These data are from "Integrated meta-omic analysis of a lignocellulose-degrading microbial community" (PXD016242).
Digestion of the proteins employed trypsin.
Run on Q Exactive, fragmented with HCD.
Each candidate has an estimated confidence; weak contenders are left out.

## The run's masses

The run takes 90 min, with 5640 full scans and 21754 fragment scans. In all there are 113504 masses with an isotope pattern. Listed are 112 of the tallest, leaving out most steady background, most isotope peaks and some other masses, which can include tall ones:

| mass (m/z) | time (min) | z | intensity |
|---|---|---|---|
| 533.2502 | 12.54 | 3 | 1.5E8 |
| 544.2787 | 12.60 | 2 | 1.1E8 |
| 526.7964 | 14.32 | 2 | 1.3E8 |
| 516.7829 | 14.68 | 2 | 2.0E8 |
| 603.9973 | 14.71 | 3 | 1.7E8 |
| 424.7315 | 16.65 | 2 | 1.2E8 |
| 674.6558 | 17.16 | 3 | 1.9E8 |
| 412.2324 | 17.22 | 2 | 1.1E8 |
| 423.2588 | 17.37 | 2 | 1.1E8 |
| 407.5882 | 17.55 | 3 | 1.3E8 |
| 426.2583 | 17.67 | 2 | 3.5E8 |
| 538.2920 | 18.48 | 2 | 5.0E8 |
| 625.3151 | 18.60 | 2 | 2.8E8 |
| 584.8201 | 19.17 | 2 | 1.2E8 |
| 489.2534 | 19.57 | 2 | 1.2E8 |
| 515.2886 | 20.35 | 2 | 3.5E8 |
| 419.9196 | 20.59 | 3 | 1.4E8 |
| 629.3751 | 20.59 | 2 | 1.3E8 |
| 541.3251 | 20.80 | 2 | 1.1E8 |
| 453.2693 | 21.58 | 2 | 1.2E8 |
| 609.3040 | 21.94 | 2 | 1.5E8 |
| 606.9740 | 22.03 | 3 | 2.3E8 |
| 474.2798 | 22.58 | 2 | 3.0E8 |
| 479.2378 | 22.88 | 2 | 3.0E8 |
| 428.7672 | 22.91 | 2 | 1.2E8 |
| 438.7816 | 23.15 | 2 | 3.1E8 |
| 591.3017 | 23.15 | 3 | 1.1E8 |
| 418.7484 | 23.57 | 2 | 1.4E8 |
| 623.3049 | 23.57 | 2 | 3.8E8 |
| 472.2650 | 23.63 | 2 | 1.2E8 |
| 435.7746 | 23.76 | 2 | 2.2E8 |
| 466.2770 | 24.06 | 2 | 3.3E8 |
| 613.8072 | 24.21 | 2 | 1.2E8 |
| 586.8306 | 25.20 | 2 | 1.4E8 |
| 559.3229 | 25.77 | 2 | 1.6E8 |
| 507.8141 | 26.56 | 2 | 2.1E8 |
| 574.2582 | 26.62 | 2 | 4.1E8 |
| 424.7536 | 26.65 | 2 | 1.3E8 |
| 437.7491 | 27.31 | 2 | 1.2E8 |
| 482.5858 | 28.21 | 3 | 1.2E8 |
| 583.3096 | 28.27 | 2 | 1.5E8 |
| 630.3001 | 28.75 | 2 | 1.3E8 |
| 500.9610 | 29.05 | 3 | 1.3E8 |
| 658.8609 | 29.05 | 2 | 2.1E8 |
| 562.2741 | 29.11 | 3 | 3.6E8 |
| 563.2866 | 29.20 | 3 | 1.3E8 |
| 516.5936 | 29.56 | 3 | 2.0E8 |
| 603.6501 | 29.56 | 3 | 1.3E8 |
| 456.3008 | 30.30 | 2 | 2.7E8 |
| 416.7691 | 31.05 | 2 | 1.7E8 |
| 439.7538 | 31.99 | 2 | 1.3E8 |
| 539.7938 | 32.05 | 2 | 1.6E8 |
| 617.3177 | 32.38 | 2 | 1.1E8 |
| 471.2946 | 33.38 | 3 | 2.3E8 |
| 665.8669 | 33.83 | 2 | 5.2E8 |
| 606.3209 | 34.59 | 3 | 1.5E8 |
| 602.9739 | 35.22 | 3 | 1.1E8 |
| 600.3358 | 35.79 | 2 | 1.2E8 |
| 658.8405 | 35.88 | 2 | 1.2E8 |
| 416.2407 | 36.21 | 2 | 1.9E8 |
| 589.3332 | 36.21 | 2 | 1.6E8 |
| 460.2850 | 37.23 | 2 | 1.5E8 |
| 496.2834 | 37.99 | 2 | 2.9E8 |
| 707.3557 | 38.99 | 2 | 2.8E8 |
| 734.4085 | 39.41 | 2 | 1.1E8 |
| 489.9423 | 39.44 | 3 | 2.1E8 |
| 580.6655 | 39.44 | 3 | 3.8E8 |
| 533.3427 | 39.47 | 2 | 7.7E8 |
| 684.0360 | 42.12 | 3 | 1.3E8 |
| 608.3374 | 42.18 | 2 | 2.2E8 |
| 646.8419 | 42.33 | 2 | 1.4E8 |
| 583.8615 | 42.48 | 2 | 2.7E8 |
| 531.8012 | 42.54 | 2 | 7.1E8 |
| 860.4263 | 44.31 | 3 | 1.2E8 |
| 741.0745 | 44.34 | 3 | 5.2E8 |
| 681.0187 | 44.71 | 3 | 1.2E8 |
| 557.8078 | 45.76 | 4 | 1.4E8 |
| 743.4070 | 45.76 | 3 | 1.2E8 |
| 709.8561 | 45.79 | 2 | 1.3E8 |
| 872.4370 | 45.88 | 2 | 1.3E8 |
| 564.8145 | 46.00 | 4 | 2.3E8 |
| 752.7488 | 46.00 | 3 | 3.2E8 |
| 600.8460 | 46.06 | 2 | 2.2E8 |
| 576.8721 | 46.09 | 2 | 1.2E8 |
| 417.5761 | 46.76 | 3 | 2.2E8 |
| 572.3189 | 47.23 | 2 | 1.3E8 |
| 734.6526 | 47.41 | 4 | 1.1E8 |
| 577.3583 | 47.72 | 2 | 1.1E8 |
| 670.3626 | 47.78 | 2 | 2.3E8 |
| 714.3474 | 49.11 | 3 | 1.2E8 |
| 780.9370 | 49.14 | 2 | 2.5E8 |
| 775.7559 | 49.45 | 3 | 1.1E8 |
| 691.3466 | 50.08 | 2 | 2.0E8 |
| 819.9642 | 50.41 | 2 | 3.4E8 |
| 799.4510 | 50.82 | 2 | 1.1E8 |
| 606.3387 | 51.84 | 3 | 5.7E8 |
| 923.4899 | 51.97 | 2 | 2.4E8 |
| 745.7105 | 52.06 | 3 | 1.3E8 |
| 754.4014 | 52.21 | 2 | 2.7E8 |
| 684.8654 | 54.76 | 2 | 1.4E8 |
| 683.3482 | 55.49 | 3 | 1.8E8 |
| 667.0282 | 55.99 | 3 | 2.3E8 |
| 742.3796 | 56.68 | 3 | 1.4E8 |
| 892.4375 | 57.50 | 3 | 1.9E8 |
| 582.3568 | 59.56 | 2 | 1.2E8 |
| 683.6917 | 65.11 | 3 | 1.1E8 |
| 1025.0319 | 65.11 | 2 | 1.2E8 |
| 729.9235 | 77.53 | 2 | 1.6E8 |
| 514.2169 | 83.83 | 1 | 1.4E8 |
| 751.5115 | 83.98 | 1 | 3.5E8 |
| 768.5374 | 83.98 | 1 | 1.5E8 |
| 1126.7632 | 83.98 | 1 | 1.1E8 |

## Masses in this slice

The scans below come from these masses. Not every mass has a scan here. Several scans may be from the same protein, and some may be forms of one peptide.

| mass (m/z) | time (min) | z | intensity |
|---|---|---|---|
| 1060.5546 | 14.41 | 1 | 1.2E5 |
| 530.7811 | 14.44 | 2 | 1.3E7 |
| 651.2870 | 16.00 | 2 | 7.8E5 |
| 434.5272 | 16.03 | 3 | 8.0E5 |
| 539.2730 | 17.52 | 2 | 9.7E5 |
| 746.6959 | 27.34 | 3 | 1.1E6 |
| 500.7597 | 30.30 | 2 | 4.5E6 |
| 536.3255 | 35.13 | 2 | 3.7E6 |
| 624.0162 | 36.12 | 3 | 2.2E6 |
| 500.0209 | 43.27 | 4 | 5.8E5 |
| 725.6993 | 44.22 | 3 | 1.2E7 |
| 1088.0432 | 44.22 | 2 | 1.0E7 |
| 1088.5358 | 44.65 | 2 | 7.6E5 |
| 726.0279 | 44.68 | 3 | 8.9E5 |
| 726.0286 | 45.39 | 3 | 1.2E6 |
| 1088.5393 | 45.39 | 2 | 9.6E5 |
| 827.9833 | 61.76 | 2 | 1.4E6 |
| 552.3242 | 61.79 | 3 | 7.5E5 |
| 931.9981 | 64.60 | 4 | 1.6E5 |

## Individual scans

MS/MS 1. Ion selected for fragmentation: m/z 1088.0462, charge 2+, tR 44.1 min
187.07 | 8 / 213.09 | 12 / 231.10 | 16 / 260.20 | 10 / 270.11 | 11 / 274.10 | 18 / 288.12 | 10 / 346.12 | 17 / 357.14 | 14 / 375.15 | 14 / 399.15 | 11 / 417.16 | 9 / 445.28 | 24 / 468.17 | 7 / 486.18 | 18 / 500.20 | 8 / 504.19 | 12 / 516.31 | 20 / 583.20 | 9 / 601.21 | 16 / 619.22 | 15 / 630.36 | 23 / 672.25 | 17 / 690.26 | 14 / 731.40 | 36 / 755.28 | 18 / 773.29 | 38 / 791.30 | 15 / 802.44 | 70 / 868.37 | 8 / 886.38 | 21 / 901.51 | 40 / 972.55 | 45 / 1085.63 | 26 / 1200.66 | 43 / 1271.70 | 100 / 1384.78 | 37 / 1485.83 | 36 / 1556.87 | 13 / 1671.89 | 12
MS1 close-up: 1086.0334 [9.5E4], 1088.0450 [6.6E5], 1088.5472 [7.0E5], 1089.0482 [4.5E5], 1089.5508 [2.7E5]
Best candidate: SGETEDATIADIAVATNAGQIK (very high)
Protein: Enolase (eno, A3DBQ5, Acetivibrio thermocellus)
Fragment ions:
mz,ion
187.07,GE internal
213.09,ET-H2O internal
231.10,ET internal
260.20,y2
270.11,GET-H2O internal
274.10,b3
288.12,GET internal
346.12,TED internal
357.14,b4-H2O
375.15,b4
417.16,GETE internal
445.28,y4
486.18,b5-H2O
504.19,b5
516.31,y5
601.21,b6-H2O
619.22,b6
630.36,y6
672.25,b7-H2O
690.26,b7
731.40,y7
773.29,b8-H2O
791.30,b8
802.44,y8
886.38,b9-H2O
901.51,y9
972.55,y10
1085.63,y11
1200.66,y12
1271.70,y13
1384.78,y14
1485.83,y15
1556.87,y16
1671.89,y17

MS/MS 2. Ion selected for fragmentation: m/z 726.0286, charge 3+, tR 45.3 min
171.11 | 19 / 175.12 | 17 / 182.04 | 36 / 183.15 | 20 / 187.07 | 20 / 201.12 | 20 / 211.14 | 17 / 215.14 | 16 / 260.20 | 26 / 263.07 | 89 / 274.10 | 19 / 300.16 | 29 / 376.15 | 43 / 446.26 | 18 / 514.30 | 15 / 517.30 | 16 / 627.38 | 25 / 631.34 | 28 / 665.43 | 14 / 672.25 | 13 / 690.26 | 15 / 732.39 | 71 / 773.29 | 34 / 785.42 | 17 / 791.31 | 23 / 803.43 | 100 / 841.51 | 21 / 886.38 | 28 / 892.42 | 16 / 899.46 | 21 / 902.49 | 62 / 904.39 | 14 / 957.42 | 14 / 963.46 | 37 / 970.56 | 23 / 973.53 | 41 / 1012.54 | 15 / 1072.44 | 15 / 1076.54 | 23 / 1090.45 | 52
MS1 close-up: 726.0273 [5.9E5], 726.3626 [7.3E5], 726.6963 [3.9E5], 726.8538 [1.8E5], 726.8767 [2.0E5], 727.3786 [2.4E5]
Compared with scan 1, this peptide measures about 0.99 Da heavier. Shared peaks include that scan's b3, b7, b8 and y2. Moved by the same mass: scan 1's y4 to 446.26, y5 to 517.30, y6 to 631.34, y7 to 732.39, y8 to 803.43.
Best candidate: SGETEDATIADIAVATNAGQ[Deamidated]IK (high)
Protein: Enolase (eno, A3DBQ5, Acetivibrio thermocellus)
Fragment ions:
mz,ion
171.11,AV internal
187.07,GE internal
215.14,TI internal
260.20,y2
274.10,b3
300.16,IAD internal
446.26,y4
517.30,y5
631.34,y6
672.25,b7-H2O
690.26,b7
732.39,y7
773.29,b8-H2O
785.42,y8-H2O
791.31,b8
803.43,y8
886.38,b9-H2O
902.49,y9
904.39,b9
957.42,b10-H2O
973.53,y10
1072.44,b11-H2O
1090.45,b11

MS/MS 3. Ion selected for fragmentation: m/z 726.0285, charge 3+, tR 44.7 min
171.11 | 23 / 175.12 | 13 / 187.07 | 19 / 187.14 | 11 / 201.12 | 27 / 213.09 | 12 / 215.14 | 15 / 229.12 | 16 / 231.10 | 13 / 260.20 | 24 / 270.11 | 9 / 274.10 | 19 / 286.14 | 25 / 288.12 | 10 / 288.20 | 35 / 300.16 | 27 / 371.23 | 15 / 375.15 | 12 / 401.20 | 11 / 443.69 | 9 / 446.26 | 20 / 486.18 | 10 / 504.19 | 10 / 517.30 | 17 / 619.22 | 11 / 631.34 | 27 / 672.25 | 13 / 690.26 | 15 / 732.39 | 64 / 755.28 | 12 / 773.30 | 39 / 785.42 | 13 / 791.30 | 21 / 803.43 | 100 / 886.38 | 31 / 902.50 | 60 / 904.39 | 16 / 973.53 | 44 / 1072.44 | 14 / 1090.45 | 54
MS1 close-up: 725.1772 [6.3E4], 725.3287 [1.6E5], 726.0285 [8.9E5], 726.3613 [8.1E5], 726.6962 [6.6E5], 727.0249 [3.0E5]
Same precursor as scan 2. Shared peaks include scan 2's y2, y4, y5, y6, y7, y8, y9 and y10.
Best candidate: SGETEDATIADIAVATNAGQ[Deamidated]IK (high)
Protein: Enolase (eno, A3DBQ5, Acetivibrio thermocellus)
Fragment ions:
mz,ion
171.11,AV internal
187.07,GE internal
187.14,TI-CO internal
201.12,DI-CO internal
213.09,ET-H2O internal
215.14,TI internal
229.12,DI internal
231.10,ET internal
260.20,y2
270.11,GET-H2O internal
274.10,b3
288.12,GET internal
300.16,IAD internal
371.23,y3-H2O
375.15,b4
401.20,DATI internal
446.26,y4
486.18,b5-H2O
504.19,b5
517.30,y5
619.22,b6
631.34,y6
672.25,b7-H2O
690.26,b7
732.39,y7
773.30,b8-H2O
785.42,y8-H2O
791.30,b8
803.43,y8
886.38,b9-H2O
902.50,y9
904.39,b9
973.53,y10
1072.44,b11-H2O
1090.45,b11

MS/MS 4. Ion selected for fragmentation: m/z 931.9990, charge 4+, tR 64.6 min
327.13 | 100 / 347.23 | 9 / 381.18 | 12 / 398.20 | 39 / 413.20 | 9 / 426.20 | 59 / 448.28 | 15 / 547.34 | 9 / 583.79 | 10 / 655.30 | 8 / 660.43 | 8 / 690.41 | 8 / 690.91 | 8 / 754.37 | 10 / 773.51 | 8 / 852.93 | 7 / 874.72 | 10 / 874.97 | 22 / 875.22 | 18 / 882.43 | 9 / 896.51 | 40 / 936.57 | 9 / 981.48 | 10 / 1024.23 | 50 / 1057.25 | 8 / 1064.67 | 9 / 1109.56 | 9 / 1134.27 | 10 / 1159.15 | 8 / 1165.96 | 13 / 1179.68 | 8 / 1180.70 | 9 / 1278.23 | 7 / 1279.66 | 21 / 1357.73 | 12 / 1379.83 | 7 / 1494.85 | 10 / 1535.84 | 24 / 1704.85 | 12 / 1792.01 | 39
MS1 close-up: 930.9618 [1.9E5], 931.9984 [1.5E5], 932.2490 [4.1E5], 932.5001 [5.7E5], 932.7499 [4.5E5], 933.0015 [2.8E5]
Best candidate: TQPNDVPFIC[Carbamidomethyl]HVQVQGLPSLDSLDKYLLVTSLK (very high)
Protein: TldD/PmbA family (COPRO5265_1275, B5Y9Y1, Coprothermobacter proteolyticus)
Fragment ions:
mz,ion
327.13,PND internal
347.23,y3
413.20,PSLD internal
426.20,PNDV internal
448.28,y4
547.34,y5
655.30,b6
660.43,y6
690.41,y12^2
690.91,y12^2 isotope
754.37,PFIC[Carbamidomethyl]HV internal
773.51,y7
874.72,y31^4
874.97,y31^4 isotope
875.22,y31^4 2nd isotope
882.43,b15^2
896.51,y16^2
936.57,y8
1024.23,y27^3
1057.25,y28^3
1064.67,y9
1159.15,y21^2
1165.96,y31^3
1179.68,y10
1180.70,y10 isotope
1379.83,y12
1494.85,y13
1535.84,y27^2
1792.01,y16

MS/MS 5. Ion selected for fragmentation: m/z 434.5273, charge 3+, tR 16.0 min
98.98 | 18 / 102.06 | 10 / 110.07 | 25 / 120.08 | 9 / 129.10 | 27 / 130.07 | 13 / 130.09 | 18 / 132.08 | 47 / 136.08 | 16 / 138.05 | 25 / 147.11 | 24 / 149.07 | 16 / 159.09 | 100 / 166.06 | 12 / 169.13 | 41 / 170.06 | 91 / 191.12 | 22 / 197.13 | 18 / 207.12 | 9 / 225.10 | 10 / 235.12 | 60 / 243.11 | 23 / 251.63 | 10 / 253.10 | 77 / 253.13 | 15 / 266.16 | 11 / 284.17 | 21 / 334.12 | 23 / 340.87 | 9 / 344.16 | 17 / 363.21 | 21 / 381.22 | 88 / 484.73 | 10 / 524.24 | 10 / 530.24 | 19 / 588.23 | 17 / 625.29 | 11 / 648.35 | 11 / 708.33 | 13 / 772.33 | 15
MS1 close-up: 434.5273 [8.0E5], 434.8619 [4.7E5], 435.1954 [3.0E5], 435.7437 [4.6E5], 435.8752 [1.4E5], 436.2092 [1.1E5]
Best candidate: WM[Oxidation]PVM[Oxidation]EDPHK (very high)
Protein: Alanine--glyoxylate aminotransferase 1 (COPRO5265_1352, B5Y5X4, Coprothermobacter proteolyticus)
Fragment ions:
mz,ion
102.06,imm. E
110.07,imm. H
129.10,y1-H2O
130.09,y1-NH3
147.11,y1
159.09,imm. W
191.12,y3^2
266.16,y2-H2O
284.17,y2
334.12,b2
344.16,M[Oxidation]PV internal
363.21,y3-H2O
381.22,y3
484.73,y8^2
530.24,b4
588.23,PVM[Oxidation]ED internal
625.29,y5
708.33,y6-CH4SO
772.33,y6

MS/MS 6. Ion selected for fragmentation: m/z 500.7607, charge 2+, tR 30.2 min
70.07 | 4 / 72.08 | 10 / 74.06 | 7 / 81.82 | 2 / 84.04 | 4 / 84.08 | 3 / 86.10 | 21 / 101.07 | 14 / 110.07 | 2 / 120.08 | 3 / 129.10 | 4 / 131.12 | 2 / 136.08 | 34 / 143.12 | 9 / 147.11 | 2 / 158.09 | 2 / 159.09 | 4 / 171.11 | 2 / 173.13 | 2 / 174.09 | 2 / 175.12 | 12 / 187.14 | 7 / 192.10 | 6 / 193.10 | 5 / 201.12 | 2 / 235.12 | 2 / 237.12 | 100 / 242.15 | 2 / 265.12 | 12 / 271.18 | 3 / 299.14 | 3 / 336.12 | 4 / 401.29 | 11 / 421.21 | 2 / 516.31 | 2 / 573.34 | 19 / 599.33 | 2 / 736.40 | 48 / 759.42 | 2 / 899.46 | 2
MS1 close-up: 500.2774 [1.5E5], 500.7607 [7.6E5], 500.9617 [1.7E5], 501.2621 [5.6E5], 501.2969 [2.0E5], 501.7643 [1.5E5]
Best candidate: TYYGDILR (very high)
Protein: Alanine--glyoxylate aminotransferase 1 (COPRO5265_1352, B5Y5X4, Coprothermobacter proteolyticus)
Fragment ions:
mz,ion
74.06,a1
86.10,imm. L/I
136.08,imm. Y
158.09,y1-NH3
175.12,y1
237.12,a2
265.12,b2
271.18,y2-NH3
336.12,YGD internal
401.29,y3
516.31,y4
573.34,y5
736.40,y6
899.46,y7

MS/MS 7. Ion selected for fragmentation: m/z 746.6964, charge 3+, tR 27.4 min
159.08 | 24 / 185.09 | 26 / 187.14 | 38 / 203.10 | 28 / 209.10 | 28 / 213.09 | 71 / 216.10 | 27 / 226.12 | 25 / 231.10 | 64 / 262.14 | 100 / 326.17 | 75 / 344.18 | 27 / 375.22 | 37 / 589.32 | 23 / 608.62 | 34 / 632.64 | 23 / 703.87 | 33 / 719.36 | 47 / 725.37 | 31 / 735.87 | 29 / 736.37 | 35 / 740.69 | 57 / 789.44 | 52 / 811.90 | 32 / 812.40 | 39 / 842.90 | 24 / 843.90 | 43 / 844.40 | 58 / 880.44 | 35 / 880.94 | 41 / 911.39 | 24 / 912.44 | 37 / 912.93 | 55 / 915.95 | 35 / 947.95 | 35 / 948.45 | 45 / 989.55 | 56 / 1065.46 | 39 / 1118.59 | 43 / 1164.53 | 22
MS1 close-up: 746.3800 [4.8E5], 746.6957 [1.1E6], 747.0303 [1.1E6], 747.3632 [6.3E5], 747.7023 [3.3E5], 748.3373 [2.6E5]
Best candidate: ETIAHTDDRFASIM[Oxidation]TSALDK (high)
Protein: Alanine--glyoxylate aminotransferase 1 (COPRO5265_1352, B5Y5X4, Coprothermobacter proteolyticus)
Fragment ions:
mz,ion
159.08,AS internal
203.10,a2
209.10,AH internal
213.09,b2-H2O
231.10,b2
262.14,y2
326.17,b3-H2O
344.18,b3
375.22,y3
703.87,y13-CH4SO^2
725.37,p-CH4SO^3
735.87,y13^2
736.37,y13^2 isotope
740.69,p-H2O^3
811.90,y15-CH4SO^2
812.40,y15-CH4SO^2 isotope
843.90,y15^2
844.40,y15^2 isotope
880.44,y16-CH4SO^2
880.94,y16-CH4SO^2 isotope
912.44,y16^2
912.93,y16^2 isotope
915.95,y17-CH4SO^2
947.95,y17^2
948.45,y17^2 isotope

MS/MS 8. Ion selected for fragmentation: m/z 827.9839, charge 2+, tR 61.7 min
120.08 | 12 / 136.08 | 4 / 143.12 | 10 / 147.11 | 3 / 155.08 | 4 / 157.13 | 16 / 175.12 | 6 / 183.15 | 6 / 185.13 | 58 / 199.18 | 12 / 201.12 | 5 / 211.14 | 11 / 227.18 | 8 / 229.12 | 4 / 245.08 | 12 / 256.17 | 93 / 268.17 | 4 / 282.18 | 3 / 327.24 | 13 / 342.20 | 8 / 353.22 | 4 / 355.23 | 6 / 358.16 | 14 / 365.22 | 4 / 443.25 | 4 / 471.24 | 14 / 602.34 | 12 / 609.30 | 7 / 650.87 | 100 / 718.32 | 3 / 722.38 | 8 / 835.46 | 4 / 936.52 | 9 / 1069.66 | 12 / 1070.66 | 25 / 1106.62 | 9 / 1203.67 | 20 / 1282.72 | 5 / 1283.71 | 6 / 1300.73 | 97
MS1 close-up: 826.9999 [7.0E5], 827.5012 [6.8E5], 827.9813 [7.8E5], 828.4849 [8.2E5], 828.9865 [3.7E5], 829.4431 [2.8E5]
Best candidate: ALAVPPGLTLLAFSER (very high)
Protein: Alanine--glyoxylate aminotransferase 1 (COPRO5265_1352, B5Y5X4, Coprothermobacter proteolyticus)
Fragment ions:
mz,ion
120.08,imm. F
155.08,PG internal
157.13,a2
175.12,y1
185.13,b2
199.18,LL-CO internal
227.18,LL internal
256.17,b3
268.17,AVP internal
327.24,a4
355.23,b4
365.22,AVPP internal
602.34,y11^2
609.30,y5
650.87,y12^2
722.38,y6
936.52,y8
1106.62,y10
1203.67,y11
1282.72,y12-H2O
1283.71,y12-NH3
1300.73,y12

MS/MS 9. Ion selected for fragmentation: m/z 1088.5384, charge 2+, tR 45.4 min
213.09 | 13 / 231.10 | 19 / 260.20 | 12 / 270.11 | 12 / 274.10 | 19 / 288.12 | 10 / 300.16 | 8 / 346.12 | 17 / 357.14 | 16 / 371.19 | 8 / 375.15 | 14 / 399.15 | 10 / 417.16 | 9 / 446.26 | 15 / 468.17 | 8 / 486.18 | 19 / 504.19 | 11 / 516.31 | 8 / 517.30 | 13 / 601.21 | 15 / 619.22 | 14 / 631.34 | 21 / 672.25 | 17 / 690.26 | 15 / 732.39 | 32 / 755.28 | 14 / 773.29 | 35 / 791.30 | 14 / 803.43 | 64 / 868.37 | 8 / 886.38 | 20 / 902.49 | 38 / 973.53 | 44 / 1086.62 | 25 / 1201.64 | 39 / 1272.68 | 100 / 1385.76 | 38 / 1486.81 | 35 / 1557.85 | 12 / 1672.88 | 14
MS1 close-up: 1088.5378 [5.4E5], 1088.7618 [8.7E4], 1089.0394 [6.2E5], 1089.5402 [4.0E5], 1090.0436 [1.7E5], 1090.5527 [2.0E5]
The same neutral mass as scan 3, in a different charge state. The peaks in common include that scan's y2, y4, y5, y6, y7, y8, y9 and y10.
Best candidate: SGETEDATIADIAVATNAGQ[Deamidated]IK (high)
Protein: Enolase (eno, A3DBQ5, Acetivibrio thermocellus)
Fragment ions:
mz,ion
213.09,ET-H2O internal
231.10,ET internal
260.20,y2
270.11,GET-H2O internal
274.10,b3
288.12,GET internal
300.16,IAD internal
346.12,TED internal
357.14,b4-H2O
371.19,ADIA internal
375.15,b4
417.16,GETE internal
446.26,y4
486.18,b5-H2O
504.19,b5
517.30,y5
601.21,b6-H2O
619.22,b6
631.34,y6
672.25,b7-H2O
690.26,b7
732.39,y7
773.29,b8-H2O
791.30,b8
803.43,y8
886.38,b9-H2O
902.49,y9
973.53,y10
1086.62,y11
1201.64,y12
1272.68,y13
1385.76,y14
1486.81,y15
1557.85,y16
1672.88,y17

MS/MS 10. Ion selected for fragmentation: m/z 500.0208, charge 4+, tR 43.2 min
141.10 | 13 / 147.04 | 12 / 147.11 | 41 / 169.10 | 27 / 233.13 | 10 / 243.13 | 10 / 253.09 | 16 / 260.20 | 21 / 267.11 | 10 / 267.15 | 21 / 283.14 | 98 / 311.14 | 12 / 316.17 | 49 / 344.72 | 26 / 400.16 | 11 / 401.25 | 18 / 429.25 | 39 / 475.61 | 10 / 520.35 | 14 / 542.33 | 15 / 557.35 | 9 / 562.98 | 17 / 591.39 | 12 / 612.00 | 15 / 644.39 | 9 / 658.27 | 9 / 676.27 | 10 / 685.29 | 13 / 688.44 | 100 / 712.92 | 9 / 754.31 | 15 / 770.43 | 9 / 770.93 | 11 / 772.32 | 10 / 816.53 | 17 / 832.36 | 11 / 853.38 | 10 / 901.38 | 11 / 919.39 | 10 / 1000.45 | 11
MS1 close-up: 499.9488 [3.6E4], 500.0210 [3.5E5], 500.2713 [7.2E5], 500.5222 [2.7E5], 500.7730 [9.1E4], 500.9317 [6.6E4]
Best candidate: YFFDHEGVSVKPAFLLK (very high)
Protein: TldD/PmbA family (COPRO5265_1275, B5Y9Y1, Coprothermobacter proteolyticus)
Fragment ions:
mz,ion
141.10,PA-CO internal
147.11,y1
169.10,PA internal
253.09,DH internal
260.20,y2
267.11,HE internal
283.14,a2
311.14,b2
316.17,PAF internal
344.72,y6^2
400.16,FDH internal
429.25,PAFL internal
475.61,y13^3
520.35,y4
542.33,PAFLL internal
562.98,y15^3
591.39,y5
612.00,y16^3
644.39,y12^2
688.44,y6
712.92,y13^2
770.43,y14^2
770.93,y14^2 isotope
816.53,y7

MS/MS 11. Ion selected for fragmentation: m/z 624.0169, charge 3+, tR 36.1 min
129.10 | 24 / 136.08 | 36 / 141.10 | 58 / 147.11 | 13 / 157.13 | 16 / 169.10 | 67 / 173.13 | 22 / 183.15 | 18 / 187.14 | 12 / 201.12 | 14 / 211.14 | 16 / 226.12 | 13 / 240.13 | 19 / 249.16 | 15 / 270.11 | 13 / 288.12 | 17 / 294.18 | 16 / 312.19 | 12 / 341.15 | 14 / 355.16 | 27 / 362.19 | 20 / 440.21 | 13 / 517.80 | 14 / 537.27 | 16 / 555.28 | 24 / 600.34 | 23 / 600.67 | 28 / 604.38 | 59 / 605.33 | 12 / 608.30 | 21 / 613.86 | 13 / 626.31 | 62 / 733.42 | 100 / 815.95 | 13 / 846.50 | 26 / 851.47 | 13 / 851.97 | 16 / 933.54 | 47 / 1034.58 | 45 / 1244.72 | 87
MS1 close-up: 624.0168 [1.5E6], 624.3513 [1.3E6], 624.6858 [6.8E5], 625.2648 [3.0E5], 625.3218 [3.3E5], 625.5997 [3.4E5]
Best candidate: APAGETVPLTSIESTLRK (very high)
Protein: Alanine--glyoxylate aminotransferase 1 (COPRO5265_1352, B5Y5X4, Coprothermobacter proteolyticus)
Fragment ions:
mz,ion
129.10,y1-H2O
141.10,a2
147.11,y1
169.10,b2
173.13,TV-CO internal
183.15,PL-CO internal
201.12,TV internal
211.14,PL internal
226.12,PAG internal
240.13,b3
270.11,GET-H2O internal
288.12,GET internal
294.18,y5-NH3^2
312.19,PLT internal
355.16,PAGE internal
517.80,y9^2
555.28,PAGETV internal
600.34,y17^3
600.67,y17^3 isotope
604.38,y5
608.30,b7-H2O
613.86,y11-H2O^2
626.31,b7
733.42,y6
815.95,y15^2
846.50,y7
851.47,y16^2
851.97,y16^2 isotope
933.54,y8
1034.58,y9
1244.72,y11

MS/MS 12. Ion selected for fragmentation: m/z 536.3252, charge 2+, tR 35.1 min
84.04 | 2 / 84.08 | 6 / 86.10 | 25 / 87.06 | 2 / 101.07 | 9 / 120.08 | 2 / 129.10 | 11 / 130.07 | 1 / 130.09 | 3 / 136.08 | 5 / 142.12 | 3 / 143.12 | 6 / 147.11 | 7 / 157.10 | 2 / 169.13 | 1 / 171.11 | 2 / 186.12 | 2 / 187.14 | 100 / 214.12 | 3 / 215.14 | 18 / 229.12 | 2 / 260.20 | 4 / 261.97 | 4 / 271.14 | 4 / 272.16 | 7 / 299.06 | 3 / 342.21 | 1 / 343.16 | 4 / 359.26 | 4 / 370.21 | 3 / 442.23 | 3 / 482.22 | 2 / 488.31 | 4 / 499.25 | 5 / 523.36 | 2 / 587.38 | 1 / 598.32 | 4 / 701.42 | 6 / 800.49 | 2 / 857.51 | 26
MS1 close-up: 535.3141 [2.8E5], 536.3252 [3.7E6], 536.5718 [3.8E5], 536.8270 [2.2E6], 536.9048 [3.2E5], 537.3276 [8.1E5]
Best candidate: TLGVNVEVLK (very high)
Protein: Alanine--glyoxylate aminotransferase 1 (COPRO5265_1352, B5Y5X4, Coprothermobacter proteolyticus)
Fragment ions:
mz,ion
84.04,imm. E-H2O
84.08,imm. K-NH3
86.10,imm. L/I
87.06,imm. N
129.10,y1-H2O
130.09,y1-NH3
143.12,LG-CO internal
147.11,y1
157.10,GV internal
171.11,LG internal
186.12,VN-CO internal
187.14,a2
214.12,VN internal
215.14,b2
229.12,VE internal
260.20,y2
271.14,GVN internal
272.16,b3
343.16,NVE internal
359.26,y3
370.21,GVNV internal
442.23,VNVE internal
488.31,y4
587.38,y5
701.42,y6
800.49,y7
857.51,y8

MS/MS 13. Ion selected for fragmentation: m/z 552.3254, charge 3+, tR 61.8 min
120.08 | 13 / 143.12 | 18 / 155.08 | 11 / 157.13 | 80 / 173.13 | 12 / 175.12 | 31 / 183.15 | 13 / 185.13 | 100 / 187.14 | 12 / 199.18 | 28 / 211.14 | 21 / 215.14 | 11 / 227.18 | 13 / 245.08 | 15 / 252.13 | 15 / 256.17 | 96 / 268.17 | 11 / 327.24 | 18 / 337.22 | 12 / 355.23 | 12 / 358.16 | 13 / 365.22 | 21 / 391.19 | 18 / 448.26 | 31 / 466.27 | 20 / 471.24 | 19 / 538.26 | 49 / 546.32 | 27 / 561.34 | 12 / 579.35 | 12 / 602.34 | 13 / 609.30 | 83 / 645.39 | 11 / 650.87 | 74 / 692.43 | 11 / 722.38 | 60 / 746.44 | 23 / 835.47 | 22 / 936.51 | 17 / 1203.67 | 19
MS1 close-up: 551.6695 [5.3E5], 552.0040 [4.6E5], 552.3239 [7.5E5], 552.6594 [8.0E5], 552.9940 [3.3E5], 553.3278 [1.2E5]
Same neutral mass as scan 8, at another charge and at about the same time. Shared peaks include scan 8's b4, y1, y5, y6, y8, y11, y11^2 and y12^2.
Best candidate: ALAVPPGLTLLAFSER (very high)
Protein: Alanine--glyoxylate aminotransferase 1 (COPRO5265_1352, B5Y5X4, Coprothermobacter proteolyticus)
Fragment ions:
mz,ion
120.08,imm. F
155.08,PG internal
157.13,a2
175.12,y1
185.13,b2
187.14,LT-CO internal
215.14,LT internal
252.13,PPG internal
256.17,b3
268.17,AVP internal
327.24,a4
337.22,b4-H2O
355.23,b4
365.22,AVPP internal
391.19,y3
466.27,PPGLT internal
538.26,y4
579.35,PPGLTL internal
602.34,y11^2
609.30,y5
650.87,y12^2
722.38,y6
835.47,y7
936.51,y8
1203.67,y11
Further peaks fit a co-eluting peptide: LIDEIPIITVAASVAK/3 at m/z 551.67, with b2 227.18, b4 471.24, y6 546.32, y7 645.39, y8 746.44

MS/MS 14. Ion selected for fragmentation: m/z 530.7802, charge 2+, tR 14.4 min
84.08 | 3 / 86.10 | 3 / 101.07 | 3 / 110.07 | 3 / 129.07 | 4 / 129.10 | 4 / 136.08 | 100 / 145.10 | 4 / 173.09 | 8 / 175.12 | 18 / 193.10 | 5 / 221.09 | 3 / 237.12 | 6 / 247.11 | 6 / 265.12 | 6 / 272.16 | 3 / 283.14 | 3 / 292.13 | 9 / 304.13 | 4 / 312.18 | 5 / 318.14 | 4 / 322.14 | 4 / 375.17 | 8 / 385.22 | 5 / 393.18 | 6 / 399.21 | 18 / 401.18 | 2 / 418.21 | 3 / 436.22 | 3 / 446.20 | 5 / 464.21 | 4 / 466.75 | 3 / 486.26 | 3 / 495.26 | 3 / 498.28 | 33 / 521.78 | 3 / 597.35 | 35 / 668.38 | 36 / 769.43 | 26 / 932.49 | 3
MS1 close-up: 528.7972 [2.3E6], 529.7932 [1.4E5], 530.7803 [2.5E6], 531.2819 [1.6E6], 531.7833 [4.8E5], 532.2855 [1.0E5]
Best candidate: AGYTAVVSHR (very high)
Protein: Enolase (eno, A3DBQ5, Acetivibrio thermocellus)
Fragment ions:
mz,ion
101.07,a2
110.07,imm. H
129.07,b2
136.08,imm. Y
145.10,TA-CO internal
173.09,TA internal
175.12,y1
193.10,GY-CO internal
221.09,GY internal
237.12,YT-CO internal
247.11,YT-H2O internal
265.12,YT internal
272.16,TAV internal
292.13,b3
304.13,GYT-H2O internal
312.18,y2
322.14,GYT internal
375.17,b4-H2O
385.22,y7^2
393.18,b4
399.21,y3
436.22,a5
446.20,b5-H2O
464.21,b5
466.75,y8^2
486.26,y9-H2O^2
495.26,y9^2
498.28,y4
521.78,p-H2O^2
597.35,y5
668.38,y6
769.43,y7
932.49,y8

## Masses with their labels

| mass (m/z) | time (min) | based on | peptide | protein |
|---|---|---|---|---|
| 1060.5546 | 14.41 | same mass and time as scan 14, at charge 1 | AGYTAVVSHR | eno |
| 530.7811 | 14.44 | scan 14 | AGYTAVVSHR | eno |
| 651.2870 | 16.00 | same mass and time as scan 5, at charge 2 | WM[Oxidation]PVM[Oxidation]EDPHK | Alanine--glyoxylate aminotransferase 1 (B5Y5X4) |
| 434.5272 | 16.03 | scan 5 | WM[Oxidation]PVM[Oxidation]EDPHK | Alanine--glyoxylate aminotransferase 1 (B5Y5X4) |
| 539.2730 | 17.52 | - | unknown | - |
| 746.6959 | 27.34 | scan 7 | ETIAHTDDRFASIM[Oxidation]TSALDK | Alanine--glyoxylate aminotransferase 1 (B5Y5X4) |
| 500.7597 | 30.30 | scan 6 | TYYGDILR | Alanine--glyoxylate aminotransferase 1 (B5Y5X4) |
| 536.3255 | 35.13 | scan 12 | TLGVNVEVLK | Alanine--glyoxylate aminotransferase 1 (B5Y5X4) |
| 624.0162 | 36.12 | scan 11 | APAGETVPLTSIESTLRK | Alanine--glyoxylate aminotransferase 1 (B5Y5X4) |
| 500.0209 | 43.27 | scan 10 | YFFDHEGVSVKPAFLLK | TldD/PmbA family (B5Y9Y1) |
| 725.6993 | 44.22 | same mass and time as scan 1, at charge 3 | SGETEDATIADIAVATNAGQIK | eno |
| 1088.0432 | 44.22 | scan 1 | SGETEDATIADIAVATNAGQIK | eno |
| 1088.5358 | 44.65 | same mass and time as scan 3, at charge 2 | SGETEDATIADIAVATNAGQ[Deamidated]IK | eno |
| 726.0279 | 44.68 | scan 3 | SGETEDATIADIAVATNAGQ[Deamidated]IK | eno |
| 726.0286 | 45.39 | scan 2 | SGETEDATIADIAVATNAGQ[Deamidated]IK | eno |
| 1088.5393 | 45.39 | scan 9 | SGETEDATIADIAVATNAGQ[Deamidated]IK | eno |
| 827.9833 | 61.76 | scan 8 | ALAVPPGLTLLAFSER | Alanine--glyoxylate aminotransferase 1 (B5Y5X4) |
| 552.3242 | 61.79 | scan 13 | ALAVPPGLTLLAFSER | Alanine--glyoxylate aminotransferase 1 (B5Y5X4) |
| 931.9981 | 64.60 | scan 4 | TQPNDVPFIC[Carbamidomethyl]HVQVQGLPSLDSLDKYLLVTSLK | TldD/PmbA family (B5Y9Y1) |

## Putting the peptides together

- Scans 1, 2, 3, 9 and 14: 2 peptides of Enolase (eno, A3DBQ5, Acetivibrio thermocellus). These scans cover residues 361-392 of its 433 residues.
- Scans 4 and 10: 2 peptides of TldD/PmbA family (COPRO5265_1275, B5Y9Y1, Coprothermobacter proteolyticus). These scans cover residues 277-293 and 325-357 of its 433 residues.
- Scans 5, 6, 7, 8, 11, 12 and 13: 6 peptides of Alanine--glyoxylate aminotransferase 1 (COPRO5265_1352, B5Y5X4, Coprothermobacter proteolyticus). These scans cover residues 24-43, 98-125, 192-207 and 220-237 of its 376 residues.